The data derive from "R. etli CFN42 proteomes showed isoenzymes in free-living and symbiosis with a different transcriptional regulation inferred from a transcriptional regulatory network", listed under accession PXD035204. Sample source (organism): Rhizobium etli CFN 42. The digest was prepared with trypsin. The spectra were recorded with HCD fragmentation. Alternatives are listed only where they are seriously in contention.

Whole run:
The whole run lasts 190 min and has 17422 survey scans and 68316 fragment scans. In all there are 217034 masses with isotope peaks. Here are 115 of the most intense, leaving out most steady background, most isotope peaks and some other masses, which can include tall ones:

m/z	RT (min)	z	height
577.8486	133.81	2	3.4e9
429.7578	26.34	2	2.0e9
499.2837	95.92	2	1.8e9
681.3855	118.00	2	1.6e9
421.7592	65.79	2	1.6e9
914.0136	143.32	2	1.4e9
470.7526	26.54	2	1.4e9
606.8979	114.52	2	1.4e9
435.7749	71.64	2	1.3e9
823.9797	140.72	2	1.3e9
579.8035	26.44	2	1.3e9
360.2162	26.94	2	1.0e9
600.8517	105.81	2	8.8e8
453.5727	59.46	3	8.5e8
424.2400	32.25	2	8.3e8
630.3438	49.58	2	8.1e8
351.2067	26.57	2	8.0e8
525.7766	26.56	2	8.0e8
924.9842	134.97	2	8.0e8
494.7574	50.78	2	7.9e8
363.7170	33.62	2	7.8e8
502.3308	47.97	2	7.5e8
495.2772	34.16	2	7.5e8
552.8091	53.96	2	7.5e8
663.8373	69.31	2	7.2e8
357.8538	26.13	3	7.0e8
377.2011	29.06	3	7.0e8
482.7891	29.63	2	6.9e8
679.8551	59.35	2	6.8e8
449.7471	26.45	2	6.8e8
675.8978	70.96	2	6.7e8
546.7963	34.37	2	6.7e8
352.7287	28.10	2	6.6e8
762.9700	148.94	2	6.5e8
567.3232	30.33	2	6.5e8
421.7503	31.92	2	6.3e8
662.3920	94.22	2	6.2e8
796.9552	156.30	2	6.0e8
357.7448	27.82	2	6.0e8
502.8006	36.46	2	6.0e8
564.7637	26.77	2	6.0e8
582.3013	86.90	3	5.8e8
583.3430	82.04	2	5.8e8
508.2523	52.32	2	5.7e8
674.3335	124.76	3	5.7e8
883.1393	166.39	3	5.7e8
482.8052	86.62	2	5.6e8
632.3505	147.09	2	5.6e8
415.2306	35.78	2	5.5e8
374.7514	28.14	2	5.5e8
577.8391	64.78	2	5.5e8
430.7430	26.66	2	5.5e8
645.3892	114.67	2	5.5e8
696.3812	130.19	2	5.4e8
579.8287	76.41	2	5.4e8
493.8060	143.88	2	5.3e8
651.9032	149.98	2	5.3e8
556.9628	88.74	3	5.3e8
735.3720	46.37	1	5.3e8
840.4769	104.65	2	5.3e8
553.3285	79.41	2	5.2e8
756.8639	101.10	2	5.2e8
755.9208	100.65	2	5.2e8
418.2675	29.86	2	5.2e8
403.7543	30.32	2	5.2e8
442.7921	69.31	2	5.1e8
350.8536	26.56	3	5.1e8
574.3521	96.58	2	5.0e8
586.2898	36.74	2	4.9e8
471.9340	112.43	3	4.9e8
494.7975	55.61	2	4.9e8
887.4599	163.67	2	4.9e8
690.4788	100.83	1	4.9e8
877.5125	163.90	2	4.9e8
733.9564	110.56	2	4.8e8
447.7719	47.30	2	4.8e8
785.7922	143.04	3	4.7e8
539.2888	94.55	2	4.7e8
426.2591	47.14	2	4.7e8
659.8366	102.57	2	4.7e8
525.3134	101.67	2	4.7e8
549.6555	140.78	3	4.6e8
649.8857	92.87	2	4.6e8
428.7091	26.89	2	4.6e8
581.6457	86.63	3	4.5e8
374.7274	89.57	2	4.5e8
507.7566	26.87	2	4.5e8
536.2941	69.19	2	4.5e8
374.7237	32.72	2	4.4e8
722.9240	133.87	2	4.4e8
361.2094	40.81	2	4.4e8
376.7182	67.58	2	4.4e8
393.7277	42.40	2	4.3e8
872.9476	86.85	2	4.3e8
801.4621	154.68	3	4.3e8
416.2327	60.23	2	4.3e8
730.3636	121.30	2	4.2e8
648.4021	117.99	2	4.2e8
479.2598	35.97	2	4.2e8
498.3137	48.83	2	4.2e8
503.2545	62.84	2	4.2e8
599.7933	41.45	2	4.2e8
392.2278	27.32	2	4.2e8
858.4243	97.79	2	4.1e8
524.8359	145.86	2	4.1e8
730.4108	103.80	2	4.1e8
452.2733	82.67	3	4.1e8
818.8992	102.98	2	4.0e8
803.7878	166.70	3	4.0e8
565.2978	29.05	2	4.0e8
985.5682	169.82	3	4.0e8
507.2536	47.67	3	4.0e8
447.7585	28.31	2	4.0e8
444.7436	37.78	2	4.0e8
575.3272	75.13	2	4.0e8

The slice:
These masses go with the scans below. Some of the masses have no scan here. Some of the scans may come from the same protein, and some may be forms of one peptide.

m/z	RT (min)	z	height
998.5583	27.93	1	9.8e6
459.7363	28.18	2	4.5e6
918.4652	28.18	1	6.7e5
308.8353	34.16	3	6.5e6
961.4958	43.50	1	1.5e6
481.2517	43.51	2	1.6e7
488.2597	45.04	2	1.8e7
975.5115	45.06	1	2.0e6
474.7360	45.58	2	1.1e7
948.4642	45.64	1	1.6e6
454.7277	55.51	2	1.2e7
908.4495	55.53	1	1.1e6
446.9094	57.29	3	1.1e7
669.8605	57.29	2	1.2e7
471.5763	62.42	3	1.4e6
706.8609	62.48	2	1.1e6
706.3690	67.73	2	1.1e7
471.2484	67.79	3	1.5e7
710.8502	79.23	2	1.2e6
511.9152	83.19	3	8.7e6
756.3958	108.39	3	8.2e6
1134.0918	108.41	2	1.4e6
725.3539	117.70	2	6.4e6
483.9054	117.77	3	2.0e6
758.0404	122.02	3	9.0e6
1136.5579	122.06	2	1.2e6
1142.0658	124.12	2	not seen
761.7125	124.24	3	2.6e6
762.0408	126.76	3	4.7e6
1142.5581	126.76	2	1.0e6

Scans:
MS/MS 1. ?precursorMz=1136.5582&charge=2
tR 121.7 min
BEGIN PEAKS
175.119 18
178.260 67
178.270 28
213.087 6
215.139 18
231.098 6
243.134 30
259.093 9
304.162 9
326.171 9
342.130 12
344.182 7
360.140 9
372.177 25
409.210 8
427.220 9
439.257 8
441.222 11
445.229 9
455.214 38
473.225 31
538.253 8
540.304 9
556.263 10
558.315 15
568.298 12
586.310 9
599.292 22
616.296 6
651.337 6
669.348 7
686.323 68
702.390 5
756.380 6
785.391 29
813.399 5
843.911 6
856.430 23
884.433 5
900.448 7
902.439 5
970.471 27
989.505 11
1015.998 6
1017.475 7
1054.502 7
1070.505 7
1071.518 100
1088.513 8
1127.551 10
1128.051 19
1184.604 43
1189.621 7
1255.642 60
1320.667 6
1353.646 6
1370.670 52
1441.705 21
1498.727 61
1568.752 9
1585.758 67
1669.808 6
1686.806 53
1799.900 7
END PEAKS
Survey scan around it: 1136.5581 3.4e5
Interpreted peaks: y1 = 175.119; ET-H2O internal = 213.087; a2 = 215.139; ET internal = 231.098; b2 = 243.134; EE internal = 259.093; y2 = 304.162; EET-H2O internal = 342.130; a3 = 344.182; EET internal = 360.140; b3 = 372.177; y3 = 441.222; a4 = 445.229; b4-H2O = 455.214; b4 = 473.225; a5 = 558.315; b5-H2O = 568.298; b5 = 586.310; y5 = 599.292; b6-H2O = 669.348; y6 = 686.323; b7-H2O = 756.380; y7 = 785.391; b8-H2O = 813.399; y17 2+ = 843.911; y8 = 856.430; b9-H2O = 884.433; y18 2+ = 900.448; y9 = 970.471; b10 = 1017.475; y10-NH3 = 1054.502; b11-H2O = 1070.505; y10 = 1071.518; b11 = 1088.513; precursor-H2O 2+ = 1127.551; precursor-NH3 2+ = 1128.051; y11 = 1184.604; y12 = 1255.642; y13-NH3 = 1353.646; y13 = 1370.670; y14 = 1441.705; y15 = 1498.727; y16 = 1585.758; y17 = 1686.806; y18 = 1799.900
Suggested sequence: LEETLTSGADAITNAVSGTHER
P(correct): 99%
Could also be: none

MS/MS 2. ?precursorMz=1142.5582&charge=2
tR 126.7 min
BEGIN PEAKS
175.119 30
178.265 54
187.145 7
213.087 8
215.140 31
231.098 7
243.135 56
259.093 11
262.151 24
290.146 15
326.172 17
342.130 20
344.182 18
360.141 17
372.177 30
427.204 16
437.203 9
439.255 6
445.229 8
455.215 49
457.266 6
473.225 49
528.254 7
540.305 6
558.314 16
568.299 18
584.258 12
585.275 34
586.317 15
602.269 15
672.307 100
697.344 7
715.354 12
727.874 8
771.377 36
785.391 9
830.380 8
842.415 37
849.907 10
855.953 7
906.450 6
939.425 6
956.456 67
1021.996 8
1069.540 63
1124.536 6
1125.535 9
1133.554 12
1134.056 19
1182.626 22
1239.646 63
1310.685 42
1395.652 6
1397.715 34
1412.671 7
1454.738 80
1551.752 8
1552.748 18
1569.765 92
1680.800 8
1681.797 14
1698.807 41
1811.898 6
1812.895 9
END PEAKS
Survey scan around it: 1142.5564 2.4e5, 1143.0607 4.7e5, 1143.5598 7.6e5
Interpreted peaks: y1 = 175.119; ET-H2O internal = 213.087; a2 = 215.140; ET internal = 231.098; b2 = 243.135; EE internal = 259.093; y2 = 290.146; EET-H2O internal = 342.130; a3 = 344.182; EET internal = 360.141; b3 = 372.177; y3 = 427.204; a4 = 445.229; b4-H2O = 455.215; b4 = 473.225; y4 = 528.254; b5-H2O = 568.299; y5 = 585.275; y6 = 672.307; b6-H2O = 697.344; b6 = 715.354; y15 2+ = 727.874; y7 = 771.377; y16 2+ = 785.391; b7 = 830.380; y8 = 842.415; y17 2+ = 849.907; y18 2+ = 906.450; y9-NH3 = 939.425; y9 = 956.456; y10 = 1069.540; precursor-H2O 2+ = 1133.554; precursor-NH3 2+ = 1134.056; y11 = 1182.626; y12 = 1239.646; y13 = 1310.685; y14 = 1397.715; y15 = 1454.738; y16-H2O = 1551.752; y16-NH3 = 1552.748; y16 = 1569.765; y17-H2O = 1680.800; y17-H2O 13C = 1681.797; y17 = 1698.807; y18 = 1811.898; y18 13C = 1812.895
Suggested sequence: IEETLEN(+0.98)GSAGLLNAVSGTHDR
P(correct): 99%
Could also be: none

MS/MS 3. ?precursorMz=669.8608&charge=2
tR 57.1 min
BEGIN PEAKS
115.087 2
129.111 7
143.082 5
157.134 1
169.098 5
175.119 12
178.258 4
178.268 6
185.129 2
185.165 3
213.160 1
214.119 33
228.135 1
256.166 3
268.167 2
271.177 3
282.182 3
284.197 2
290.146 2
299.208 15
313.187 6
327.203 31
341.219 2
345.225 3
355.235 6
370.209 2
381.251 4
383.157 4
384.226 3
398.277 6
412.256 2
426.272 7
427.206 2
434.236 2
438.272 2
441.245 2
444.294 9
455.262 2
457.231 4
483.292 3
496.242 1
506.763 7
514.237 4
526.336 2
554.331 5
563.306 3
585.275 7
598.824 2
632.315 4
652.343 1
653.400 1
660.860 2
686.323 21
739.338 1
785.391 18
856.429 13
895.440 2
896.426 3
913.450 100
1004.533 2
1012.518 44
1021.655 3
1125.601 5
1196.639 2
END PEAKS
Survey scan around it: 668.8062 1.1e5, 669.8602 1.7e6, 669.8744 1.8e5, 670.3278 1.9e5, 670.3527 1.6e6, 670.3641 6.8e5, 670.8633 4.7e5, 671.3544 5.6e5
Interpreted peaks: a2 = 115.087; b2 = 143.082; AL-CO internal = 157.134; y1 = 175.119; AL internal = 185.129; LV-CO internal = 185.165; LV internal = 213.160; b3 = 214.119; VGA internal = 228.135; AAL internal = 256.166; ALV internal = 284.197; y2 = 290.146; a4 = 299.208; b4 = 327.203; ALVG internal = 341.219; AALV internal = 355.235; a5 = 398.277; b5 = 426.272; y3 = 427.206; y9 2+ = 457.231; b6 = 483.292; y10 2+ = 506.763; y4 = 514.237; a7 = 526.336; b7 = 554.331; y11 2+ = 563.306; y5 = 585.275; y12 2+ = 598.824; b8 = 653.400; precursor-H2O 2+ = 660.860; y6 = 686.323; y7 = 785.391; y8 = 856.429; y9-H2O = 895.440; y9-NH3 = 896.426; y9 = 913.450; y10 = 1012.518; y11 = 1125.601; y12 = 1196.639
Suggested sequence: AAALVGAVTASHDR
P(correct): 99%
Could also be: none

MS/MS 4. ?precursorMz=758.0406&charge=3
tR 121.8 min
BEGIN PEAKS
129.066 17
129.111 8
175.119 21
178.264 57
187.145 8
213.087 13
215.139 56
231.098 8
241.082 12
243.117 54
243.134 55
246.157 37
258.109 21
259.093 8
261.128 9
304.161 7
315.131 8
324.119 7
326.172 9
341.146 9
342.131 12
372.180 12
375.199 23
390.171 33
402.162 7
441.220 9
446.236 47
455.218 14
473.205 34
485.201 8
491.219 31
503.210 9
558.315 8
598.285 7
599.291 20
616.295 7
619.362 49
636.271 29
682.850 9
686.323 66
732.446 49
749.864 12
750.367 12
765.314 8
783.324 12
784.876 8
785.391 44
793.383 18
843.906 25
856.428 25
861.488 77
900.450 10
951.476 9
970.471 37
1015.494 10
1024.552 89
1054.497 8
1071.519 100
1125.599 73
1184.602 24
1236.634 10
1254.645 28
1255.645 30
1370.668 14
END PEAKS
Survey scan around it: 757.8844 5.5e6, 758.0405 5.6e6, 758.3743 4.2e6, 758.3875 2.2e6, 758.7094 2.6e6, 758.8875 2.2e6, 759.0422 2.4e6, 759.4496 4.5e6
Same neutral mass as scan 1, at another charge and at about the same time. Shared peaks include that scan's y8, y9, y10, y11, y12, y13, y17 2+ and y18 2+.
Interpreted peaks: y1 = 175.119; a2 = 215.139; b2 = 243.134; ADA internal = 258.109; y2 = 304.161; GADA internal = 315.131; b3 = 372.180; y3 = 441.220; b4-H2O = 455.218; y5 = 599.291; y6 = 686.323; y15 2+ = 749.864; y15 2+ 13C = 750.367; y16-NH3 2+ = 784.876; y7 = 785.391; y16 2+ = 793.383; y17 2+ = 843.906; y8 = 856.428; y18 2+ = 900.450; y9 = 970.471; y20 2+ = 1015.494; y10-NH3 = 1054.497; y10 = 1071.519; y11 = 1184.602; y12 = 1255.645; y13 = 1370.668
Suggested sequence: LEETLTSGADAITNAVSGTHER
P(correct): 99%
Could also be: none

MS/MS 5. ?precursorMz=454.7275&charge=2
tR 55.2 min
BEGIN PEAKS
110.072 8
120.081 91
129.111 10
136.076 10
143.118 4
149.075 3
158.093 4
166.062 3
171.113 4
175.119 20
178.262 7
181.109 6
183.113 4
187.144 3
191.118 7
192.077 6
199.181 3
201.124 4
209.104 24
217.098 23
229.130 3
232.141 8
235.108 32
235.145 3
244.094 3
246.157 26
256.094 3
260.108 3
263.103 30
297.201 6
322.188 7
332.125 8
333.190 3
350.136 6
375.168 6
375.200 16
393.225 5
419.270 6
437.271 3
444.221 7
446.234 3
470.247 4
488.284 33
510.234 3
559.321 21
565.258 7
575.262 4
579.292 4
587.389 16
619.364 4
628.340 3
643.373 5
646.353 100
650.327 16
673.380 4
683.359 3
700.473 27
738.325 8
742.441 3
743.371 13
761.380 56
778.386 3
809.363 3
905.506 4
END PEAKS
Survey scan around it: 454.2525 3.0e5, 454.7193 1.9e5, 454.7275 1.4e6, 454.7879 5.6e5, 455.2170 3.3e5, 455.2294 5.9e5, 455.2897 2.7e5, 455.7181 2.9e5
Interpreted peaks: Imm-F = 120.081; y1-NH3 = 158.093; y1 = 175.119; y2-NH3 = 229.130; a2 = 235.108; y2 = 246.157; b2 = 263.103; b3-H2O = 332.125; b3 = 350.136; y3 = 375.200; y4 = 488.284; y5 = 559.321; y6-H2O = 628.340; y6 = 646.353; y7-H2O = 743.371; y7 = 761.380
Suggested sequence: FDSALEAR
P(correct): 99%
Could also be: none

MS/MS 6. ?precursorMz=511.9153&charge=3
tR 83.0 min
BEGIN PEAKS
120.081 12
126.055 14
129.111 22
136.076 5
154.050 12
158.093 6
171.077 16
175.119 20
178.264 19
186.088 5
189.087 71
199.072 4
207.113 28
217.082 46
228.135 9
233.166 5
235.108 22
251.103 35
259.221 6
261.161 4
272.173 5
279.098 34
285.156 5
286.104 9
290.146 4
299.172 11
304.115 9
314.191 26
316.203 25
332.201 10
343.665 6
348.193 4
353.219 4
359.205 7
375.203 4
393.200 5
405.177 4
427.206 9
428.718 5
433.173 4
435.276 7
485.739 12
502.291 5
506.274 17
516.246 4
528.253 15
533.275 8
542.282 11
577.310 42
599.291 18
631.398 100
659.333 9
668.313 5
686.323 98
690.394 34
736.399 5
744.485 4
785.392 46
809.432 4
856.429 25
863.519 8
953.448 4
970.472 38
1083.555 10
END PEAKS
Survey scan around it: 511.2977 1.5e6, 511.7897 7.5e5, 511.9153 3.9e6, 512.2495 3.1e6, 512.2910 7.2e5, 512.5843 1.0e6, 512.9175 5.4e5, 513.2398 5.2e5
Interpreted peaks: Imm-F = 120.081; y1-NH3 = 158.093; y1 = 175.119; NA internal = 186.088; a2 = 189.087; b2-H2O = 199.072; SF-CO internal = 207.113; b2 = 217.082; LN internal = 228.135; FL-CO internal = 233.166; SF internal = 235.108; FL internal = 261.161; NAV internal = 285.156; b3-H2O = 286.104; y2 = 290.146; LNA internal = 299.172; b3 = 304.115; y6 2+ = 343.665; SFL internal = 348.193; FLN internal = 375.203; y7 2+ = 393.200; y3 = 427.206; y8 2+ = 428.718; b4-H2O = 433.173; y9 2+ = 485.739; y4 = 528.253; y10-H2O 2+ = 533.275; y10 2+ = 542.282; y5 = 599.291; y12 2+ = 659.333; y6-H2O = 668.313; y6 = 686.323; y7 = 785.392; y8 = 856.429; y9-NH3 = 953.448; y9 = 970.472; y10 = 1083.555
Suggested sequence: SESFLNAVSATHDR
P(correct): 99%
Could also be: none

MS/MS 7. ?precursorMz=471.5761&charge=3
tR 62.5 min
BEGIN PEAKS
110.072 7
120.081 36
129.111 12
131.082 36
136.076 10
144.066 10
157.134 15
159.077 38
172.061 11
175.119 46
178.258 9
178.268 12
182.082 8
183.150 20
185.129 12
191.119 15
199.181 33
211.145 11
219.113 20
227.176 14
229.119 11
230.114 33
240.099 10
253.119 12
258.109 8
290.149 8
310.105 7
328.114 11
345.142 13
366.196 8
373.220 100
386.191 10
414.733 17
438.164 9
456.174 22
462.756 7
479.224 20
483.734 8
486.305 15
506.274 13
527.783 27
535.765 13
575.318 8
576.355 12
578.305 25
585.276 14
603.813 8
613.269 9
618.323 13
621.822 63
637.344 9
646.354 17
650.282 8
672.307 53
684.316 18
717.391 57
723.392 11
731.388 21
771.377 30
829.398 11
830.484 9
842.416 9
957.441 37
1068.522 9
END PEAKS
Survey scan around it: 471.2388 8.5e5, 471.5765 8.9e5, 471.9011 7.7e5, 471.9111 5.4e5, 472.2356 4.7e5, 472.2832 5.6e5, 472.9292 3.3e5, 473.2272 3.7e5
Interpreted peaks: Imm-H = 110.072; a2 = 131.082; b2 = 159.077; y1 = 175.119; b3 = 230.114; y2 = 290.149; y7 2+ = 386.191; y9 2+ = 479.224; y10 2+ = 535.765; y5 = 585.276; y6 = 672.307; y7 = 771.377; y8 = 842.416; y9 = 957.441
Suggested sequence: SAALLN(+0.98)AVSGTHDR
P(correct): 99%
Could also be: none

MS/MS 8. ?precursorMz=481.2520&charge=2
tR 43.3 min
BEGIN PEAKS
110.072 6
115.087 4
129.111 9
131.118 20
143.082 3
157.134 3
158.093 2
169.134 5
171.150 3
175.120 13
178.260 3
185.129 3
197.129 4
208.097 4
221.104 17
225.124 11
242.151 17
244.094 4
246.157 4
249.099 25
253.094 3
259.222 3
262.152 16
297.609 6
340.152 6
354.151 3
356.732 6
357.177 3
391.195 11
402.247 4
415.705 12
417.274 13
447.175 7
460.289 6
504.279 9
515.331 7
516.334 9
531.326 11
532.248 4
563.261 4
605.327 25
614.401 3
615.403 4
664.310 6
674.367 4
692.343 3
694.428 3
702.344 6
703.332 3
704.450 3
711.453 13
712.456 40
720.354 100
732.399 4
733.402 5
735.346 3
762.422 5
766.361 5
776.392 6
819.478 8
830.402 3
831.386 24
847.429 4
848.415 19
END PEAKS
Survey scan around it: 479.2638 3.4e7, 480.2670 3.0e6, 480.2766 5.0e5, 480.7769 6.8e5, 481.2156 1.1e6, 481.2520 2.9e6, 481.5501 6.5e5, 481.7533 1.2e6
Interpreted peaks: y1-NH3 = 158.093; y1 = 175.120; b2-NH3 = 225.124; b2 = 242.151; QD internal = 244.094; y2 = 262.152; b3-NH3 = 340.152; b3 = 357.177; y3 = 391.195; y7-H2O 2+ = 415.705; y4 = 504.279; y5 = 605.327; y6-H2O = 702.344; y6-NH3 = 703.332; y6 = 720.354; y7-H2O = 830.402; y7-NH3 = 831.386; y7 = 848.415
Suggested sequence: LQDTLESR
P(correct): 99%
Could also be: none

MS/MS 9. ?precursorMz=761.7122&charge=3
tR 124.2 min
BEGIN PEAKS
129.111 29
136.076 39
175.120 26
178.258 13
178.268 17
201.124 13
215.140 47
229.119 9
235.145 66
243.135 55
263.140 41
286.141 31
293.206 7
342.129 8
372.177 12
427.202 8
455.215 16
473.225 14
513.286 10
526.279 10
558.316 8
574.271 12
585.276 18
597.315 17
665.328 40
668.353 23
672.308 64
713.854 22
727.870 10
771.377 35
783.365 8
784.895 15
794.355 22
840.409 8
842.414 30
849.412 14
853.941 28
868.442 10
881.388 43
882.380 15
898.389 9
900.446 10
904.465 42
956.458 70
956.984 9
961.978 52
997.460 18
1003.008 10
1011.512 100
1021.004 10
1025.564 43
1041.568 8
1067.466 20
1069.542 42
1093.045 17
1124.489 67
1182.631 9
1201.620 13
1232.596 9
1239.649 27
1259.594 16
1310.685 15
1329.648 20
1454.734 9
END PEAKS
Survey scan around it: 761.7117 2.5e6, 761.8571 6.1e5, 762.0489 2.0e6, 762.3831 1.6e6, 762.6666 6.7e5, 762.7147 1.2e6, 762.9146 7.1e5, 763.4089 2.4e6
Against scan 2, the neutral mass is about 0.99 Da lighter. Shared peaks include scan 2's y8, y9, y10, y11, y12, y13, y15 and y15 2+. Moved by the same mass, divided by the ion's charge: that scan's y16 2+ to 784.895, y17 2+ to 849.412.
Interpreted peaks: y1 = 175.120; a2 = 215.140; b2 = 243.135; b3 = 372.177; y3 = 427.202; b4-H2O = 455.215; b4 = 473.225; y5 = 585.276; y6 = 672.308; y15 2+ = 727.870; y7 = 771.377; y16 2+ = 784.895; y17-H2O 2+ = 840.409; y8 = 842.414; y17 2+ = 849.412; y9 = 956.458; y20 2+ = 1021.004; y10 = 1069.542; y11 = 1182.631; y12 = 1239.649; y13 = 1310.685; y15 = 1454.734
Suggested sequence: IEETLENGSAGLLNAVSGTHDR
P(correct): 99%
Could also be: none

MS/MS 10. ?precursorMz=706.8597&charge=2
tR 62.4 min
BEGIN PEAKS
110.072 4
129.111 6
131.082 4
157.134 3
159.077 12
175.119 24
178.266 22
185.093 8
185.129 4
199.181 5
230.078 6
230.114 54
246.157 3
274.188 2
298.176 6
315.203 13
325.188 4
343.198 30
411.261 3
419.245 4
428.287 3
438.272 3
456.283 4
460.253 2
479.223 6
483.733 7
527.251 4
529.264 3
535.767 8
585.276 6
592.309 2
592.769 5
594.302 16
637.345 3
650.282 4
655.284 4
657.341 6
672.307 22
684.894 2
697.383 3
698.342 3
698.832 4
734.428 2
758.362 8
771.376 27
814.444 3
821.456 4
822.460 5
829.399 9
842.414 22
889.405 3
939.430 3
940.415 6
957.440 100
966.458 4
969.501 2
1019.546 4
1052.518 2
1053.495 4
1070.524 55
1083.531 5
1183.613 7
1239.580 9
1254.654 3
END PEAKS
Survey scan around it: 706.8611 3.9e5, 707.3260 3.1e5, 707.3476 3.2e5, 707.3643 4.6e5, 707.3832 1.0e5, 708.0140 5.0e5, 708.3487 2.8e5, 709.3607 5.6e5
Same neutral mass as scan 7, at another charge and at about the same time. Recurring here: scan 7's y1, y5, y6, y7, y8, y9, y9 2+ and y10 2+.
Interpreted peaks: Imm-H = 110.072; a2 = 131.082; AL-CO internal = 157.134; b2 = 159.077; y1 = 175.119; AL internal = 185.129; b3 = 230.114; a4 = 315.203; b4-H2O = 325.188; b4 = 343.198; a5 = 428.287; b5-H2O = 438.272; b5 = 456.283; y9 2+ = 479.223; y10-NH3 2+ = 527.251; y10 2+ = 535.767; y5 = 585.276; y11 2+ = 592.309; y6-NH3 = 655.284; y6 = 672.307; precursor-NH3 2+ = 698.342; y7 = 771.376; y8 = 842.414; y9-H2O = 939.430; y9-NH3 = 940.415; y9 = 957.440; y10-H2O = 1052.518; y10-NH3 = 1053.495; y10 = 1070.524; y11 = 1183.613; y12 = 1254.654
Suggested sequence: SAALLN(+0.98)AVSGTHDR
P(correct): 99%
Could also be: none

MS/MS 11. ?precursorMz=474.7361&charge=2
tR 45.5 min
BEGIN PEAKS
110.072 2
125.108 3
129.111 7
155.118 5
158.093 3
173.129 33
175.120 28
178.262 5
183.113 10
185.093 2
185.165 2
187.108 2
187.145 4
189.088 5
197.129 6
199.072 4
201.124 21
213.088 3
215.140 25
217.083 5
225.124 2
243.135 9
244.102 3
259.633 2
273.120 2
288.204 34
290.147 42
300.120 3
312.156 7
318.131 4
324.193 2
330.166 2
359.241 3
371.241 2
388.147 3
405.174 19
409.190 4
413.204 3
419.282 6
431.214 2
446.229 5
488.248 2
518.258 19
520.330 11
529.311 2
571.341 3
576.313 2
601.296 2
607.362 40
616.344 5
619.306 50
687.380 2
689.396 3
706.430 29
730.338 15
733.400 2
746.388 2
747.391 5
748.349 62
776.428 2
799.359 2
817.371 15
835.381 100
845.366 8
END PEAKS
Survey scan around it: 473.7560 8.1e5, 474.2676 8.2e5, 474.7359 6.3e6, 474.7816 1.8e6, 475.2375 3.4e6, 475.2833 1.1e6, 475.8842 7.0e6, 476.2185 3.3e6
Interpreted peaks: y1-NH3 = 158.093; a2 = 173.129; y1 = 175.120; b2-H2O = 183.113; TL-CO internal = 187.145; SE-CO internal = 189.088; TL-H2O internal = 197.129; SE-H2O internal = 199.072; b2 = 201.124; TL internal = 215.140; SE internal = 217.083; y4 2+ = 259.633; y2-NH3 = 273.120; y2 = 290.147; SET-H2O internal = 300.120; b3-H2O = 312.156; SET internal = 318.131; b3 = 330.166; y3-NH3 = 388.147; y3 = 405.174; y7-H2O 2+ = 409.190; b4-H2O = 413.204; b4 = 431.214; y4 = 518.258; y5-H2O = 601.296; y5 = 619.306; y6-H2O = 730.338; y6 = 748.349; y7-H2O = 817.371; y7 = 835.381
Suggested sequence: LSETLDDR
P(correct): 99%
Could also be: none

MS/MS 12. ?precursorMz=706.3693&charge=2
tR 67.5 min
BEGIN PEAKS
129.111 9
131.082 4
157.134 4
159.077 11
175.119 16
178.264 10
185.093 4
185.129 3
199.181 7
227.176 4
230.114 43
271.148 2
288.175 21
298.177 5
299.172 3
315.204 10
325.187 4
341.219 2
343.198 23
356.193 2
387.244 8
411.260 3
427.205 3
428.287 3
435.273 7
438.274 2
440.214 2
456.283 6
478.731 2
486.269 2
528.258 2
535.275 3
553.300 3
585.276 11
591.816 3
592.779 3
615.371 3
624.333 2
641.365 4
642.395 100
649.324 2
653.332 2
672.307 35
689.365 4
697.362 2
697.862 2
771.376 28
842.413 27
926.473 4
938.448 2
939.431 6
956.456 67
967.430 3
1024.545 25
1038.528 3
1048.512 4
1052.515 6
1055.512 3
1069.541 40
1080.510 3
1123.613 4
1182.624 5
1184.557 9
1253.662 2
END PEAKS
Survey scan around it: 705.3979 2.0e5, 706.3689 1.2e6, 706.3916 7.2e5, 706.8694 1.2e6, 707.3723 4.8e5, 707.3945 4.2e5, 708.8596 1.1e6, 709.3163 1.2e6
Compared with scan 10, the neutral mass is about 0.98 Da lighter. Shared peaks include scan 10's b3, b4, b5, y1, y5, y6, y7 and y8. Shifted by that mass, divided by the ion's charge: that scan's y9 to 956.456, y9 2+ to 478.731, y10 to 1069.541, y10 2+ to 535.275, y11 to 1182.624.
Interpreted peaks: a2 = 131.082; AL-CO internal = 157.134; b2 = 159.077; y1 = 175.119; AL internal = 185.129; LL-CO internal = 199.181; LL internal = 227.176; b3 = 230.114; LNA internal = 299.172; a4 = 315.204; b4-H2O = 325.187; LLN internal = 341.219; b4 = 343.198; y3 = 427.205; a5 = 428.287; b5-H2O = 438.274; b5 = 456.283; y9 2+ = 478.731; y4 = 528.258; y10 2+ = 535.275; b6-NH3 = 553.300; y5 = 585.276; y11 2+ = 591.816; b7-NH3 = 624.333; b7 = 641.365; y6 = 672.307; precursor-H2O 2+ = 697.362; precursor-NH3 2+ = 697.862; y7 = 771.376; y8 = 842.413; y9-H2O = 938.448; y9-NH3 = 939.431; y9 = 956.456; y10-NH3 = 1052.515; y10 = 1069.541; y11 = 1182.624; y12 = 1253.662
Suggested sequence: SAALLNAVSGTHDR
P(correct): 99%
Could also be: none

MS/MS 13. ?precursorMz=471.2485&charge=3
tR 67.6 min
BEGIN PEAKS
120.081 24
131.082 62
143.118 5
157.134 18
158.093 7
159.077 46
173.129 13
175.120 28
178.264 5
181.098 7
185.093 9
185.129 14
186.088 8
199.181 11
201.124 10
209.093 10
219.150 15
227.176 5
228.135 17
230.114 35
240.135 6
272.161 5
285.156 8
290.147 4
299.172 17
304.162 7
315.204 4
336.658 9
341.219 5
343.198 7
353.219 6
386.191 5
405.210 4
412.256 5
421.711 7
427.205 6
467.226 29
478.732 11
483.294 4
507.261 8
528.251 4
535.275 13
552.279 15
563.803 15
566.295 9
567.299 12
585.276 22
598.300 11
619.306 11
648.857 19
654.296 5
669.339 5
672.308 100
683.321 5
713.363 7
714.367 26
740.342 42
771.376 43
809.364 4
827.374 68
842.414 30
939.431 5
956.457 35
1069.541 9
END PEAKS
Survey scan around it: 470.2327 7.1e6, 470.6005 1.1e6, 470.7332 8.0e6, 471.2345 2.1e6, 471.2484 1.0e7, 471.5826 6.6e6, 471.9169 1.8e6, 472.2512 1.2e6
The same neutral mass as scan 12, in a different charge state and at about the same time. The peaks in common include scan 12's y5, y6, y7, y8, y9, y9 2+, y10 and y10 2+.
Interpreted peaks: a2 = 131.082; AL-CO internal = 157.134; y1-NH3 = 158.093; b2 = 159.077; y1 = 175.120; AL internal = 185.129; NA internal = 186.088; LL-CO internal = 199.181; LL internal = 227.176; LN internal = 228.135; b3 = 230.114; NAV internal = 285.156; y2 = 290.147; LNA internal = 299.172; a4 = 315.204; y6 2+ = 336.658; LLN internal = 341.219; b4 = 343.198; y7 2+ = 386.191; ALLN internal = 412.256; y8 2+ = 421.711; y3 = 427.205; y9 2+ = 478.732; y4 = 528.251; y10 2+ = 535.275; y5 = 585.276; y6-H2O = 654.296; y6 = 672.308; y7 = 771.376; y8 = 842.414; y9-NH3 = 939.431; y9 = 956.457; y10 = 1069.541
Suggested sequence: SAALLNAVSGTHDR
P(correct): 99%
Could also be: none

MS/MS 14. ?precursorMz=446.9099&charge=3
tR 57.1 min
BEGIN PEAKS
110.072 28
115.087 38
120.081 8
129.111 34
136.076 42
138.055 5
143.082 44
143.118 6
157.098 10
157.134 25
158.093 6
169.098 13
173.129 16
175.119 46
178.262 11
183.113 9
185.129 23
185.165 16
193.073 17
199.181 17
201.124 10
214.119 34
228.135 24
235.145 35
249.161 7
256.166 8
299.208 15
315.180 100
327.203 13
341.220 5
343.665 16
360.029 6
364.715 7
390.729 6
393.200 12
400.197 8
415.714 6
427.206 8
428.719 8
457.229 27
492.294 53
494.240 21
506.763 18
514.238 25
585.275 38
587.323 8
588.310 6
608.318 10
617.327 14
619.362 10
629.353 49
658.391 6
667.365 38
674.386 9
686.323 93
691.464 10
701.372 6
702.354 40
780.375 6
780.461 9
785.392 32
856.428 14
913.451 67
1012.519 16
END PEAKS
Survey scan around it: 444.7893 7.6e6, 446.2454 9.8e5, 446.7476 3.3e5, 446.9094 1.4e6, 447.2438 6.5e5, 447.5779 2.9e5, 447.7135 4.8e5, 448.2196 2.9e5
The same neutral mass as scan 3, in a different charge state and at about the same time. The peaks in common include scan 3's y5, y6, y7, y8, y9, y9 2+, y10 and y10 2+.
Interpreted peaks: Imm-H = 110.072; a2 = 115.087; b2 = 143.082; VG internal = 157.098; AL-CO internal = 157.134; y1-NH3 = 158.093; VT-CO internal = 173.129; y1 = 175.119; VT-H2O internal = 183.113; AL internal = 185.129; VT internal = 201.124; b3 = 214.119; VGA internal = 228.135; AAL internal = 256.166; a4 = 299.208; b4 = 327.203; ALVG internal = 341.220; y6 2+ = 343.665; y7 2+ = 393.200; y3 = 427.206; y8 2+ = 428.719; y9 2+ = 457.229; y10 2+ = 506.763; y4 = 514.238; y5 = 585.275; y6 = 686.323; y7 = 785.392; y8 = 856.428; y9 = 913.451; y10 = 1012.519
Suggested sequence: AAALVGAVTASHDR
P(correct): 99%
Could also be: none

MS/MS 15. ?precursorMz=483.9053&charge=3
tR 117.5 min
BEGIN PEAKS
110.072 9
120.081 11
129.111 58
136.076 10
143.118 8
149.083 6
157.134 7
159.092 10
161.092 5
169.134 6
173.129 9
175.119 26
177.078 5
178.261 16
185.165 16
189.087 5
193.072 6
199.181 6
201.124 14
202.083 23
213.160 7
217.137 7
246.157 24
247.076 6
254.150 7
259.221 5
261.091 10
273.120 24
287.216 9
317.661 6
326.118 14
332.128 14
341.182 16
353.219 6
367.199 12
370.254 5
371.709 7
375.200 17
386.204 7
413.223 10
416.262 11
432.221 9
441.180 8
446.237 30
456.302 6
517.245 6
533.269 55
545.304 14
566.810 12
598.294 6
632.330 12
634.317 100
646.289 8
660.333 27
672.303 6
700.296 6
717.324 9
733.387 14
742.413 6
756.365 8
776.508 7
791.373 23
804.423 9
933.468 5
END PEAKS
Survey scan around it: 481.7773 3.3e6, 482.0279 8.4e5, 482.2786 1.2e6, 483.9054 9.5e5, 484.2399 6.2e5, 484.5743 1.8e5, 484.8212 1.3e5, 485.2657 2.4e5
Interpreted peaks: TS-CO internal = 161.092; VT-CO internal = 173.129; y1 = 175.119; TS internal = 189.087; VT internal = 201.124; b2 = 202.083; y2 = 246.157; ME internal = 261.091; b3 = 273.120; y6 2+ = 317.661; MEA internal = 332.128; y7 2+ = 367.199; y3 = 375.200; b4 = 386.204; y4 = 446.237; b5 = 517.245; y5 = 533.269; y6 = 634.317; b6 = 646.289; b7-NH3 = 700.296; b7 = 717.324; y7 = 733.387; y8 = 804.423; y9 = 933.468
Suggested sequence: SNAIMEAVTSAEAR
P(correct): 99%
Could also be: none

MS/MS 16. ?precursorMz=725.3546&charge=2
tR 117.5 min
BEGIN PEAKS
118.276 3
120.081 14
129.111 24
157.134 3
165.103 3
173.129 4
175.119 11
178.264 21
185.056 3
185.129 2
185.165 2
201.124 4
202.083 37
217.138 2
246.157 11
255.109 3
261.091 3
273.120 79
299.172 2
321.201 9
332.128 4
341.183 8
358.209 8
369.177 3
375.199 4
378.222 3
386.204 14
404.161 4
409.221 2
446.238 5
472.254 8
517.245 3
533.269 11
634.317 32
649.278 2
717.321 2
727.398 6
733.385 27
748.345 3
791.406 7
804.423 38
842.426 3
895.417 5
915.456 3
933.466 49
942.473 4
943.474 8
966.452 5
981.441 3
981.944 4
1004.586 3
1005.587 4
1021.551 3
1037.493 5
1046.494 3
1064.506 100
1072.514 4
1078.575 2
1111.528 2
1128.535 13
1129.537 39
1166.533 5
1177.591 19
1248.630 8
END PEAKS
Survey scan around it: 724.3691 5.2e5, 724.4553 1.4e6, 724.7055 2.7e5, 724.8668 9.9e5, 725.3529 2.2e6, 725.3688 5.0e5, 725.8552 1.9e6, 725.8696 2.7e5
Same neutral mass as scan 15, at another charge and at about the same time. Recurring here: scan 15's y2, y3, y4, y5, y6, y7, y8 and y9.
Interpreted peaks: AI-CO internal = 157.134; VT-CO internal = 173.129; y1 = 175.119; b2-NH3 = 185.056; AI internal = 185.129; VT internal = 201.124; b2 = 202.083; y2 = 246.157; b3-H2O = 255.109; ME internal = 261.091; b3 = 273.120; NAI internal = 299.172; MEA internal = 332.128; a4 = 358.209; b4-NH3 = 369.177; y3 = 375.199; b4 = 386.204; y4 = 446.238; b5 = 517.245; y5 = 533.269; y6 = 634.317; b7 = 717.321; y7 = 733.385; y8 = 804.423; y9-H2O = 915.456; y9 = 933.466; y10-H2O = 1046.494; y10 = 1064.506; y11 = 1177.591; y12 = 1248.630
Suggested sequence: SNAIMEAVTSAEAR
P(correct): 99%
Could also be: none

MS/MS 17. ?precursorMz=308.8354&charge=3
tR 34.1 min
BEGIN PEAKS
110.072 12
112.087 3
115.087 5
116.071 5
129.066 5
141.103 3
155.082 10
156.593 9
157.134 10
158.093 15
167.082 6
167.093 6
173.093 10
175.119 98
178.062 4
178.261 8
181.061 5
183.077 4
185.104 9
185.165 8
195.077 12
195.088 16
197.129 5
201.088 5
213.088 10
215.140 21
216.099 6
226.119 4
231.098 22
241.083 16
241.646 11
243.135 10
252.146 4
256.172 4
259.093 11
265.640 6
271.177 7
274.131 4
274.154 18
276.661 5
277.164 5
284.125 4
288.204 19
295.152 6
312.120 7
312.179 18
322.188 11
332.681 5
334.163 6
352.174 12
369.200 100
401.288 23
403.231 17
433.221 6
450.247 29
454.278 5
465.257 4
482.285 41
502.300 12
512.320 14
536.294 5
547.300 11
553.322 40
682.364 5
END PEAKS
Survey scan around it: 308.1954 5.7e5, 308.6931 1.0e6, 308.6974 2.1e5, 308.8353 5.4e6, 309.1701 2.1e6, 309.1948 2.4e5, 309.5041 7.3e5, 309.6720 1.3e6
Interpreted peaks: Imm-H = 110.072; Imm-R-NH3 = 112.087; y2 2+ = 156.593; y1-NH3 = 158.093; GH-CO internal = 167.093; EA-CO internal = 173.093; y1 = 175.119; EA-H2O internal = 183.077; y3 2+ = 185.104; GH internal = 195.088; EA internal = 201.088; a2 = 215.140; EE-CO internal = 231.098; EE-H2O internal = 241.083; y4 2+ = 241.646; b2 = 243.135; EE internal = 259.093; y5 2+ = 277.164; y2-NH3 = 295.152; y2 = 312.179; y6-H2O 2+ = 332.681; y3-NH3 = 352.174; y3 = 369.200; y4-NH3 = 465.257; y4 = 482.285; y5-NH3 = 536.294; y5 = 553.322; y6 = 682.364
Suggested sequence: LEEALGHR
P(correct): 50%
Could also be: IEEALGHR (confidence 50%)
These differ only by I and L, which have the same mass.

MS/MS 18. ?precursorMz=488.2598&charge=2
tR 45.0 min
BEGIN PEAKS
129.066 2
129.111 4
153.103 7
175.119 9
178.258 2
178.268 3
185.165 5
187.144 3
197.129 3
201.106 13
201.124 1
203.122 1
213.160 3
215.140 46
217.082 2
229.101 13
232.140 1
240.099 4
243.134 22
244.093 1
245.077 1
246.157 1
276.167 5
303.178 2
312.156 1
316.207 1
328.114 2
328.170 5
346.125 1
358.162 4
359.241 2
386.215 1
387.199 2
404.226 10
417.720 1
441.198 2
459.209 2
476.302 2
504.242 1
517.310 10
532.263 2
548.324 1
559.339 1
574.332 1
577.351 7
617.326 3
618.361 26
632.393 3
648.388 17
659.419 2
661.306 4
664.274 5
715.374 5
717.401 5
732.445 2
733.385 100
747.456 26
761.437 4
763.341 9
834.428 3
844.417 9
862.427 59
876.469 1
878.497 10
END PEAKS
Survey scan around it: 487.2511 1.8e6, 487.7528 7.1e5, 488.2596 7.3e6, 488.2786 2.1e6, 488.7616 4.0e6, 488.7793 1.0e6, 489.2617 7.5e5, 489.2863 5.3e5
Interpreted peaks: y1 = 175.119; a2 = 215.140; DT internal = 217.082; b2 = 243.134; ED internal = 245.077; y2 = 276.167; EDT-H2O internal = 328.114; EDT internal = 346.125; b3 = 358.162; y3-H2O = 386.215; y3-NH3 = 387.199; y3 = 404.226; b4-H2O = 441.198; b4 = 459.209; y4 = 517.310; y5 = 618.361; y6-H2O = 715.374; y6 = 733.385; y7-H2O = 844.417; y7 = 862.427
Suggested sequence: IEDTLQTR
P(correct): 99%
Could also be: none

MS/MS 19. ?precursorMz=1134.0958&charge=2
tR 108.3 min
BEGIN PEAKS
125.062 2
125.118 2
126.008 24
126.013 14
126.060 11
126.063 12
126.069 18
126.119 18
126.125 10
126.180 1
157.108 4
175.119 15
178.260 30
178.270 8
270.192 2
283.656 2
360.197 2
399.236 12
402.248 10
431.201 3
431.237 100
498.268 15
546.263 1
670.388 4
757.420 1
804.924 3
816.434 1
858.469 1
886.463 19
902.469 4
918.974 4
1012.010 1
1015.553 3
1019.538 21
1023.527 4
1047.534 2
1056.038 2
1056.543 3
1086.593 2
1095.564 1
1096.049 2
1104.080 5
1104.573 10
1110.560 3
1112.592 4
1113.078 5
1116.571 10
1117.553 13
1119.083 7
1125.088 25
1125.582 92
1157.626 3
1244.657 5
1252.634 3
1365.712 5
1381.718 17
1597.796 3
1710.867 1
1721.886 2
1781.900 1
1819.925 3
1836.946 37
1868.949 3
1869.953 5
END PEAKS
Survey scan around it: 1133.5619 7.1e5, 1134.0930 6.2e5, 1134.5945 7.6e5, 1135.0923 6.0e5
Interpreted peaks: y1-H2O = 157.108; y1 = 175.119; b2 = 270.192; y4 = 360.197; b3 = 399.236; y5 = 431.237; y6 = 546.263; b6 = 670.388; b7 = 757.420; b16 2+ = 804.924; a8 = 858.469; b8 = 886.463; y10 = 902.469; b18 2+ = 918.974; y11 = 1015.553; b9 = 1023.527; y22-NH3 2+ = 1047.534; y22 2+ = 1056.038; y22 2+ 13C = 1056.543; y12 = 1086.593; b10 = 1110.560; precursor-H2O 2+ = 1125.088; precursor-NH3 2+ = 1125.582; y13 = 1157.626; y14 = 1244.657; b12 = 1252.634; b13 = 1365.712; y15 = 1381.718; y17 = 1597.796; y18 = 1710.867; y19 = 1781.900; b18-NH3 = 1819.925; b18 = 1836.946; y20 = 1868.949; y20 13C = 1869.953
Suggested sequence: RLESALSEHSAALSGVLDAGGAR
P(correct): 99%
Could also be: none

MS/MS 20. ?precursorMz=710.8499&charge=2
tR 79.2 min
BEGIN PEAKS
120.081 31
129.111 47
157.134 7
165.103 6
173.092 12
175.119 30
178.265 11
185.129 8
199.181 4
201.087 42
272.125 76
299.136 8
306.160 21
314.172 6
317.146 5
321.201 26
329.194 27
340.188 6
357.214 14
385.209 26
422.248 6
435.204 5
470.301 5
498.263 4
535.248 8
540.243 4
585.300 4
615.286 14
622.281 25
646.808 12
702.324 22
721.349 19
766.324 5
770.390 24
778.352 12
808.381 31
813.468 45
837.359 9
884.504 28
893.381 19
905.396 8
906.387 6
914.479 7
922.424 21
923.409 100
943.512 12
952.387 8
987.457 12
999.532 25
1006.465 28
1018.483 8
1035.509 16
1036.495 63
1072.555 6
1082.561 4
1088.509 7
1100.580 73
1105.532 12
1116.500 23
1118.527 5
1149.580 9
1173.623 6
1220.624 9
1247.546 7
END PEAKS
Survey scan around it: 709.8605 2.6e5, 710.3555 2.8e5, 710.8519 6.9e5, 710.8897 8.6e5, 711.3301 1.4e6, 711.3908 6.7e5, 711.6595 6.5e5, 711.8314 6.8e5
Interpreted peaks: AL-CO internal = 157.134; a2 = 173.092; y1 = 175.119; AL internal = 185.129; b2 = 201.087; b3 = 272.125; EAL internal = 314.172; a4 = 357.214; b4 = 385.209; y5 = 535.248; y6 = 622.281; y7 = 721.349; y8 = 808.381; y9-H2O = 905.396; y9-NH3 = 906.387; y9 = 923.409; y10-H2O = 1018.483; y10 = 1036.495; y11 = 1149.580; y12 = 1220.624
Suggested sequence: AEALLN(+0.98)SVSGTSDR
P(correct): 99%
Could also be: none

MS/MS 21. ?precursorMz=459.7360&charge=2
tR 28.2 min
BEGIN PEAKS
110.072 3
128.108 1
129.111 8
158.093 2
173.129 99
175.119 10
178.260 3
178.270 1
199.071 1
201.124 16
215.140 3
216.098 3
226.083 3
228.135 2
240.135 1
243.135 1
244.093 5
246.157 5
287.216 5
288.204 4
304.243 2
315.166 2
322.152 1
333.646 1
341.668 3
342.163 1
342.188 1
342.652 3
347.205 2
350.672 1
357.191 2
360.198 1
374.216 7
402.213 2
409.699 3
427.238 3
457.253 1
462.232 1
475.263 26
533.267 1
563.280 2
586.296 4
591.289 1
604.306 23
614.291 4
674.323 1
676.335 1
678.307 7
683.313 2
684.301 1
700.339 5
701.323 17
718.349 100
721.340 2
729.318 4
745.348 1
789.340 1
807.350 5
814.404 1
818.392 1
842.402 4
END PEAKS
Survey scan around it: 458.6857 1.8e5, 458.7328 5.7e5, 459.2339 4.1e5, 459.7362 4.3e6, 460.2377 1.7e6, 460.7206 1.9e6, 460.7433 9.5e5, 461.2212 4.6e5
Interpreted peaks: y1-NH3 = 158.093; a2 = 173.129; y1 = 175.119; b2 = 201.124; NE-CO internal = 216.098; NE-H2O internal = 226.083; LN internal = 228.135; NE internal = 244.093; y2 = 246.157; b3 = 315.166; y6-H2O 2+ = 350.672; y3-NH3 = 357.191; y3 = 374.216; y4-H2O = 457.253; y4 = 475.263; y5-H2O = 586.296; y5 = 604.306; y6-H2O = 700.339; y6-NH3 = 701.323; y6 = 718.349; y7-NH3 = 814.404
Suggested sequence: SLNETQAR
P(correct): 99%
Could also be: none

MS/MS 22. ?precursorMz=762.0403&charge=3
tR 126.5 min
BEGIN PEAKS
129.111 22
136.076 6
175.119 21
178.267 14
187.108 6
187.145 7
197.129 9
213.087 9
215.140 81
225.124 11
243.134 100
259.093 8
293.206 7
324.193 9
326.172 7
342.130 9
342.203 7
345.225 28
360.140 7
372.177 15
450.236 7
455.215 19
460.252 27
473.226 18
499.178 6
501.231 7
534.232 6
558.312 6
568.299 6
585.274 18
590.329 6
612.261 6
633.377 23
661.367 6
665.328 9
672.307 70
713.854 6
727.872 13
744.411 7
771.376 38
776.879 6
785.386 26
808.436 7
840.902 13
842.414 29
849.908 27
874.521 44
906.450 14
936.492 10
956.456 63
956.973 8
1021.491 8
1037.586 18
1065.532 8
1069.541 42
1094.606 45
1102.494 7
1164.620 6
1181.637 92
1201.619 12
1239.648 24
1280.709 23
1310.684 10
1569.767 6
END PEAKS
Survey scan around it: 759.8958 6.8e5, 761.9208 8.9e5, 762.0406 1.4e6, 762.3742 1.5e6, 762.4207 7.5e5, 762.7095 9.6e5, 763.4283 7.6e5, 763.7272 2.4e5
The same neutral mass as scan 2, in a different charge state and at about the same time. Shared peaks include scan 2's y10, y12, y13, y15 2+, y16, y16 2+, y17 2+ and y18 2+.
Interpreted peaks: y1 = 175.119; VS internal = 187.108; a2 = 215.140; b2-H2O = 225.124; b2 = 243.134; EE internal = 259.093; EET-H2O internal = 342.130; EET internal = 360.140; b3 = 372.177; b4-H2O = 455.215; b4 = 473.226; b5-H2O = 568.299; y5 = 585.274; y6 = 672.307; y15 2+ = 727.872; y7 = 771.376; y16-NH3 2+ = 776.879; y16 2+ = 785.386; y17-H2O 2+ = 840.902; y8 = 842.414; y17 2+ = 849.908; y18 2+ = 906.450; y9 = 956.456; y19 2+ = 956.973; y20 2+ = 1021.491; y10 = 1069.541; b11 = 1102.494; y11-H2O = 1164.620; y12 = 1239.648; y13 = 1310.684; y16 = 1569.767
Suggested sequence: IEETLEN(+0.98)GSAGLLNAVSGTHDR
P(correct): 99%
Could also be: none

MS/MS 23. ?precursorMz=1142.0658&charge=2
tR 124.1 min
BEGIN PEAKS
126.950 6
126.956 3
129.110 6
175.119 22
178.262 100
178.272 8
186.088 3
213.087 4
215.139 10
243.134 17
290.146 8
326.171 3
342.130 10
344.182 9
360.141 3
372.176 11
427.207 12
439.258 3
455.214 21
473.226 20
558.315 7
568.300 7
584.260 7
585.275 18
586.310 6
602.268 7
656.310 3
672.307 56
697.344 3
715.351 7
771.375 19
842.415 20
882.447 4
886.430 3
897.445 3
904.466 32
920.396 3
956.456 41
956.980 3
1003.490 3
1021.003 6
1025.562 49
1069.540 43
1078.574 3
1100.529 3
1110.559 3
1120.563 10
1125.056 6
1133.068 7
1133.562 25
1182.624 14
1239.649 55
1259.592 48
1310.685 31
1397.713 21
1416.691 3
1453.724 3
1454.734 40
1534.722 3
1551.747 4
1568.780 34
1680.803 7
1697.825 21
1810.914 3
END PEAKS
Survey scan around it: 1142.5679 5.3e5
Same neutral mass as scan 9, at another charge and at about the same time. The peaks in common include that scan's y8, y9, y10, y11, y12, y13, y15 and y20 2+.
Interpreted peaks: y1 = 175.119; NA internal = 186.088; a2 = 215.139; b2 = 243.134; y2 = 290.146; EET-H2O internal = 342.130; a3 = 344.182; EET internal = 360.141; b3 = 372.176; y3 = 427.207; b4-H2O = 455.214; b4 = 473.226; a5 = 558.315; b5-H2O = 568.300; y5 = 585.275; b5 = 586.310; y6 = 672.307; b6-H2O = 697.344; b6 = 715.351; y7 = 771.375; y8 = 842.415; y18-NH3 2+ = 897.445; y9 = 956.456; y20 2+ = 1021.003; y10 = 1069.540; precursor-H2O 2+ = 1133.068; precursor-NH3 2+ = 1133.562; y11 = 1182.624; y12 = 1239.649; y13 = 1310.685; y14 = 1397.713; y15 = 1454.734; y16-NH3 = 1551.747; y16 = 1568.780; y17-NH3 = 1680.803; y17 = 1697.825; y18 = 1810.914
Suggested sequence: IEETLENGSAGLLNAVSGTHDR
P(correct): 99%
Could also be: none

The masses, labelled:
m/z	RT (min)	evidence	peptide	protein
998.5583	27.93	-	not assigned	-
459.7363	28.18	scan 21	SLNETQAR	Hypothetical conserved protein (Q2K7R6)
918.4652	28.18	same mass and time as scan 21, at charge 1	SLNETQAR	Hypothetical conserved protein (Q2K7R6)
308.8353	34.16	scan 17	LEEALGHR (I or L uncertain)	Hypothetical conserved protein (Q2K7R6)
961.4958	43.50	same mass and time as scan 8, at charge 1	LQDTLESR	Hypothetical conserved protein (Q2K7R6)
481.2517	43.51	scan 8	LQDTLESR	Hypothetical conserved protein (Q2K7R6)
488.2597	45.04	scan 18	IEDTLQTR	Hypothetical conserved protein (Q2K7R6)
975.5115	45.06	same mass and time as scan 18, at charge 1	IEDTLQTR	Hypothetical conserved protein (Q2K7R6)
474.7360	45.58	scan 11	LSETLDDR	Hypothetical conserved protein (Q2K7R6)
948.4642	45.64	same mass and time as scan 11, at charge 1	LSETLDDR	Hypothetical conserved protein (Q2K7R6)
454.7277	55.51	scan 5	FDSALEAR	Hypothetical conserved protein (Q2K7R6)
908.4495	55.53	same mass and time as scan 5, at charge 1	FDSALEAR	Hypothetical conserved protein (Q2K7R6)
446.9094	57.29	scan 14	AAALVGAVTASHDR	Hypothetical conserved protein (Q2K7R6)
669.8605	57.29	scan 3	AAALVGAVTASHDR	Hypothetical conserved protein (Q2K7R6)
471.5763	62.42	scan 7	SAALLN(+0.98)AVSGTHDR	Hypothetical conserved protein (Q2K7R6)
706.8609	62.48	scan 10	SAALLN(+0.98)AVSGTHDR	Hypothetical conserved protein (Q2K7R6)
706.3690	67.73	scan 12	SAALLNAVSGTHDR	Hypothetical conserved protein (Q2K7R6)
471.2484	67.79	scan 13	SAALLNAVSGTHDR	Hypothetical conserved protein (Q2K7R6)
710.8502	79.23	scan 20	AEALLN(+0.98)SVSGTSDR	Hypothetical conserved protein (Q2K7R6)
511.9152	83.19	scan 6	SESFLNAVSATHDR	Hypothetical conserved protein (Q2K7R6)
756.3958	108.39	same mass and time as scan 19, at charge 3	RLESALSEHSAALSGVLDAGGAR	Hypothetical conserved protein (Q2K7R6)
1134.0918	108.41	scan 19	RLESALSEHSAALSGVLDAGGAR	Hypothetical conserved protein (Q2K7R6)
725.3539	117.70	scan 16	SNAIMEAVTSAEAR	Hypothetical conserved protein (Q2K7R6)
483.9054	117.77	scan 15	SNAIMEAVTSAEAR	Hypothetical conserved protein (Q2K7R6)
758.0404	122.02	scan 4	LEETLTSGADAITNAVSGTHER	Hypothetical conserved protein (Q2K7R6)
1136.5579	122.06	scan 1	LEETLTSGADAITNAVSGTHER	Hypothetical conserved protein (Q2K7R6)
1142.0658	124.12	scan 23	IEETLENGSAGLLNAVSGTHDR	Hypothetical conserved protein (Q2K7R6)
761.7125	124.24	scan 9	IEETLENGSAGLLNAVSGTHDR	Hypothetical conserved protein (Q2K7R6)
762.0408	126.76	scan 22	IEETLEN(+0.98)GSAGLLNAVSGTHDR	Hypothetical conserved protein (Q2K7R6)
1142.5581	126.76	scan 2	IEETLEN(+0.98)GSAGLLNAVSGTHDR	Hypothetical conserved protein (Q2K7R6)

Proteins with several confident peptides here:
- Scans 1, 2, 3, 4, 5, 6, 7, 8, 9, 10, 11, 12, 13, 14, 15, 16, 17, 18, 19, 20, 21, 22 and 23: 14 peptides of Hypothetical conserved protein (RHE_CH02340, Q2K7R6). These scans cover residues 781-794, 817-838, 853-860, 869-882, 905-912, 993-1022, 1037-1058, 1081-1102, 1125-1146 and 1168-1190 of its 2324 residues.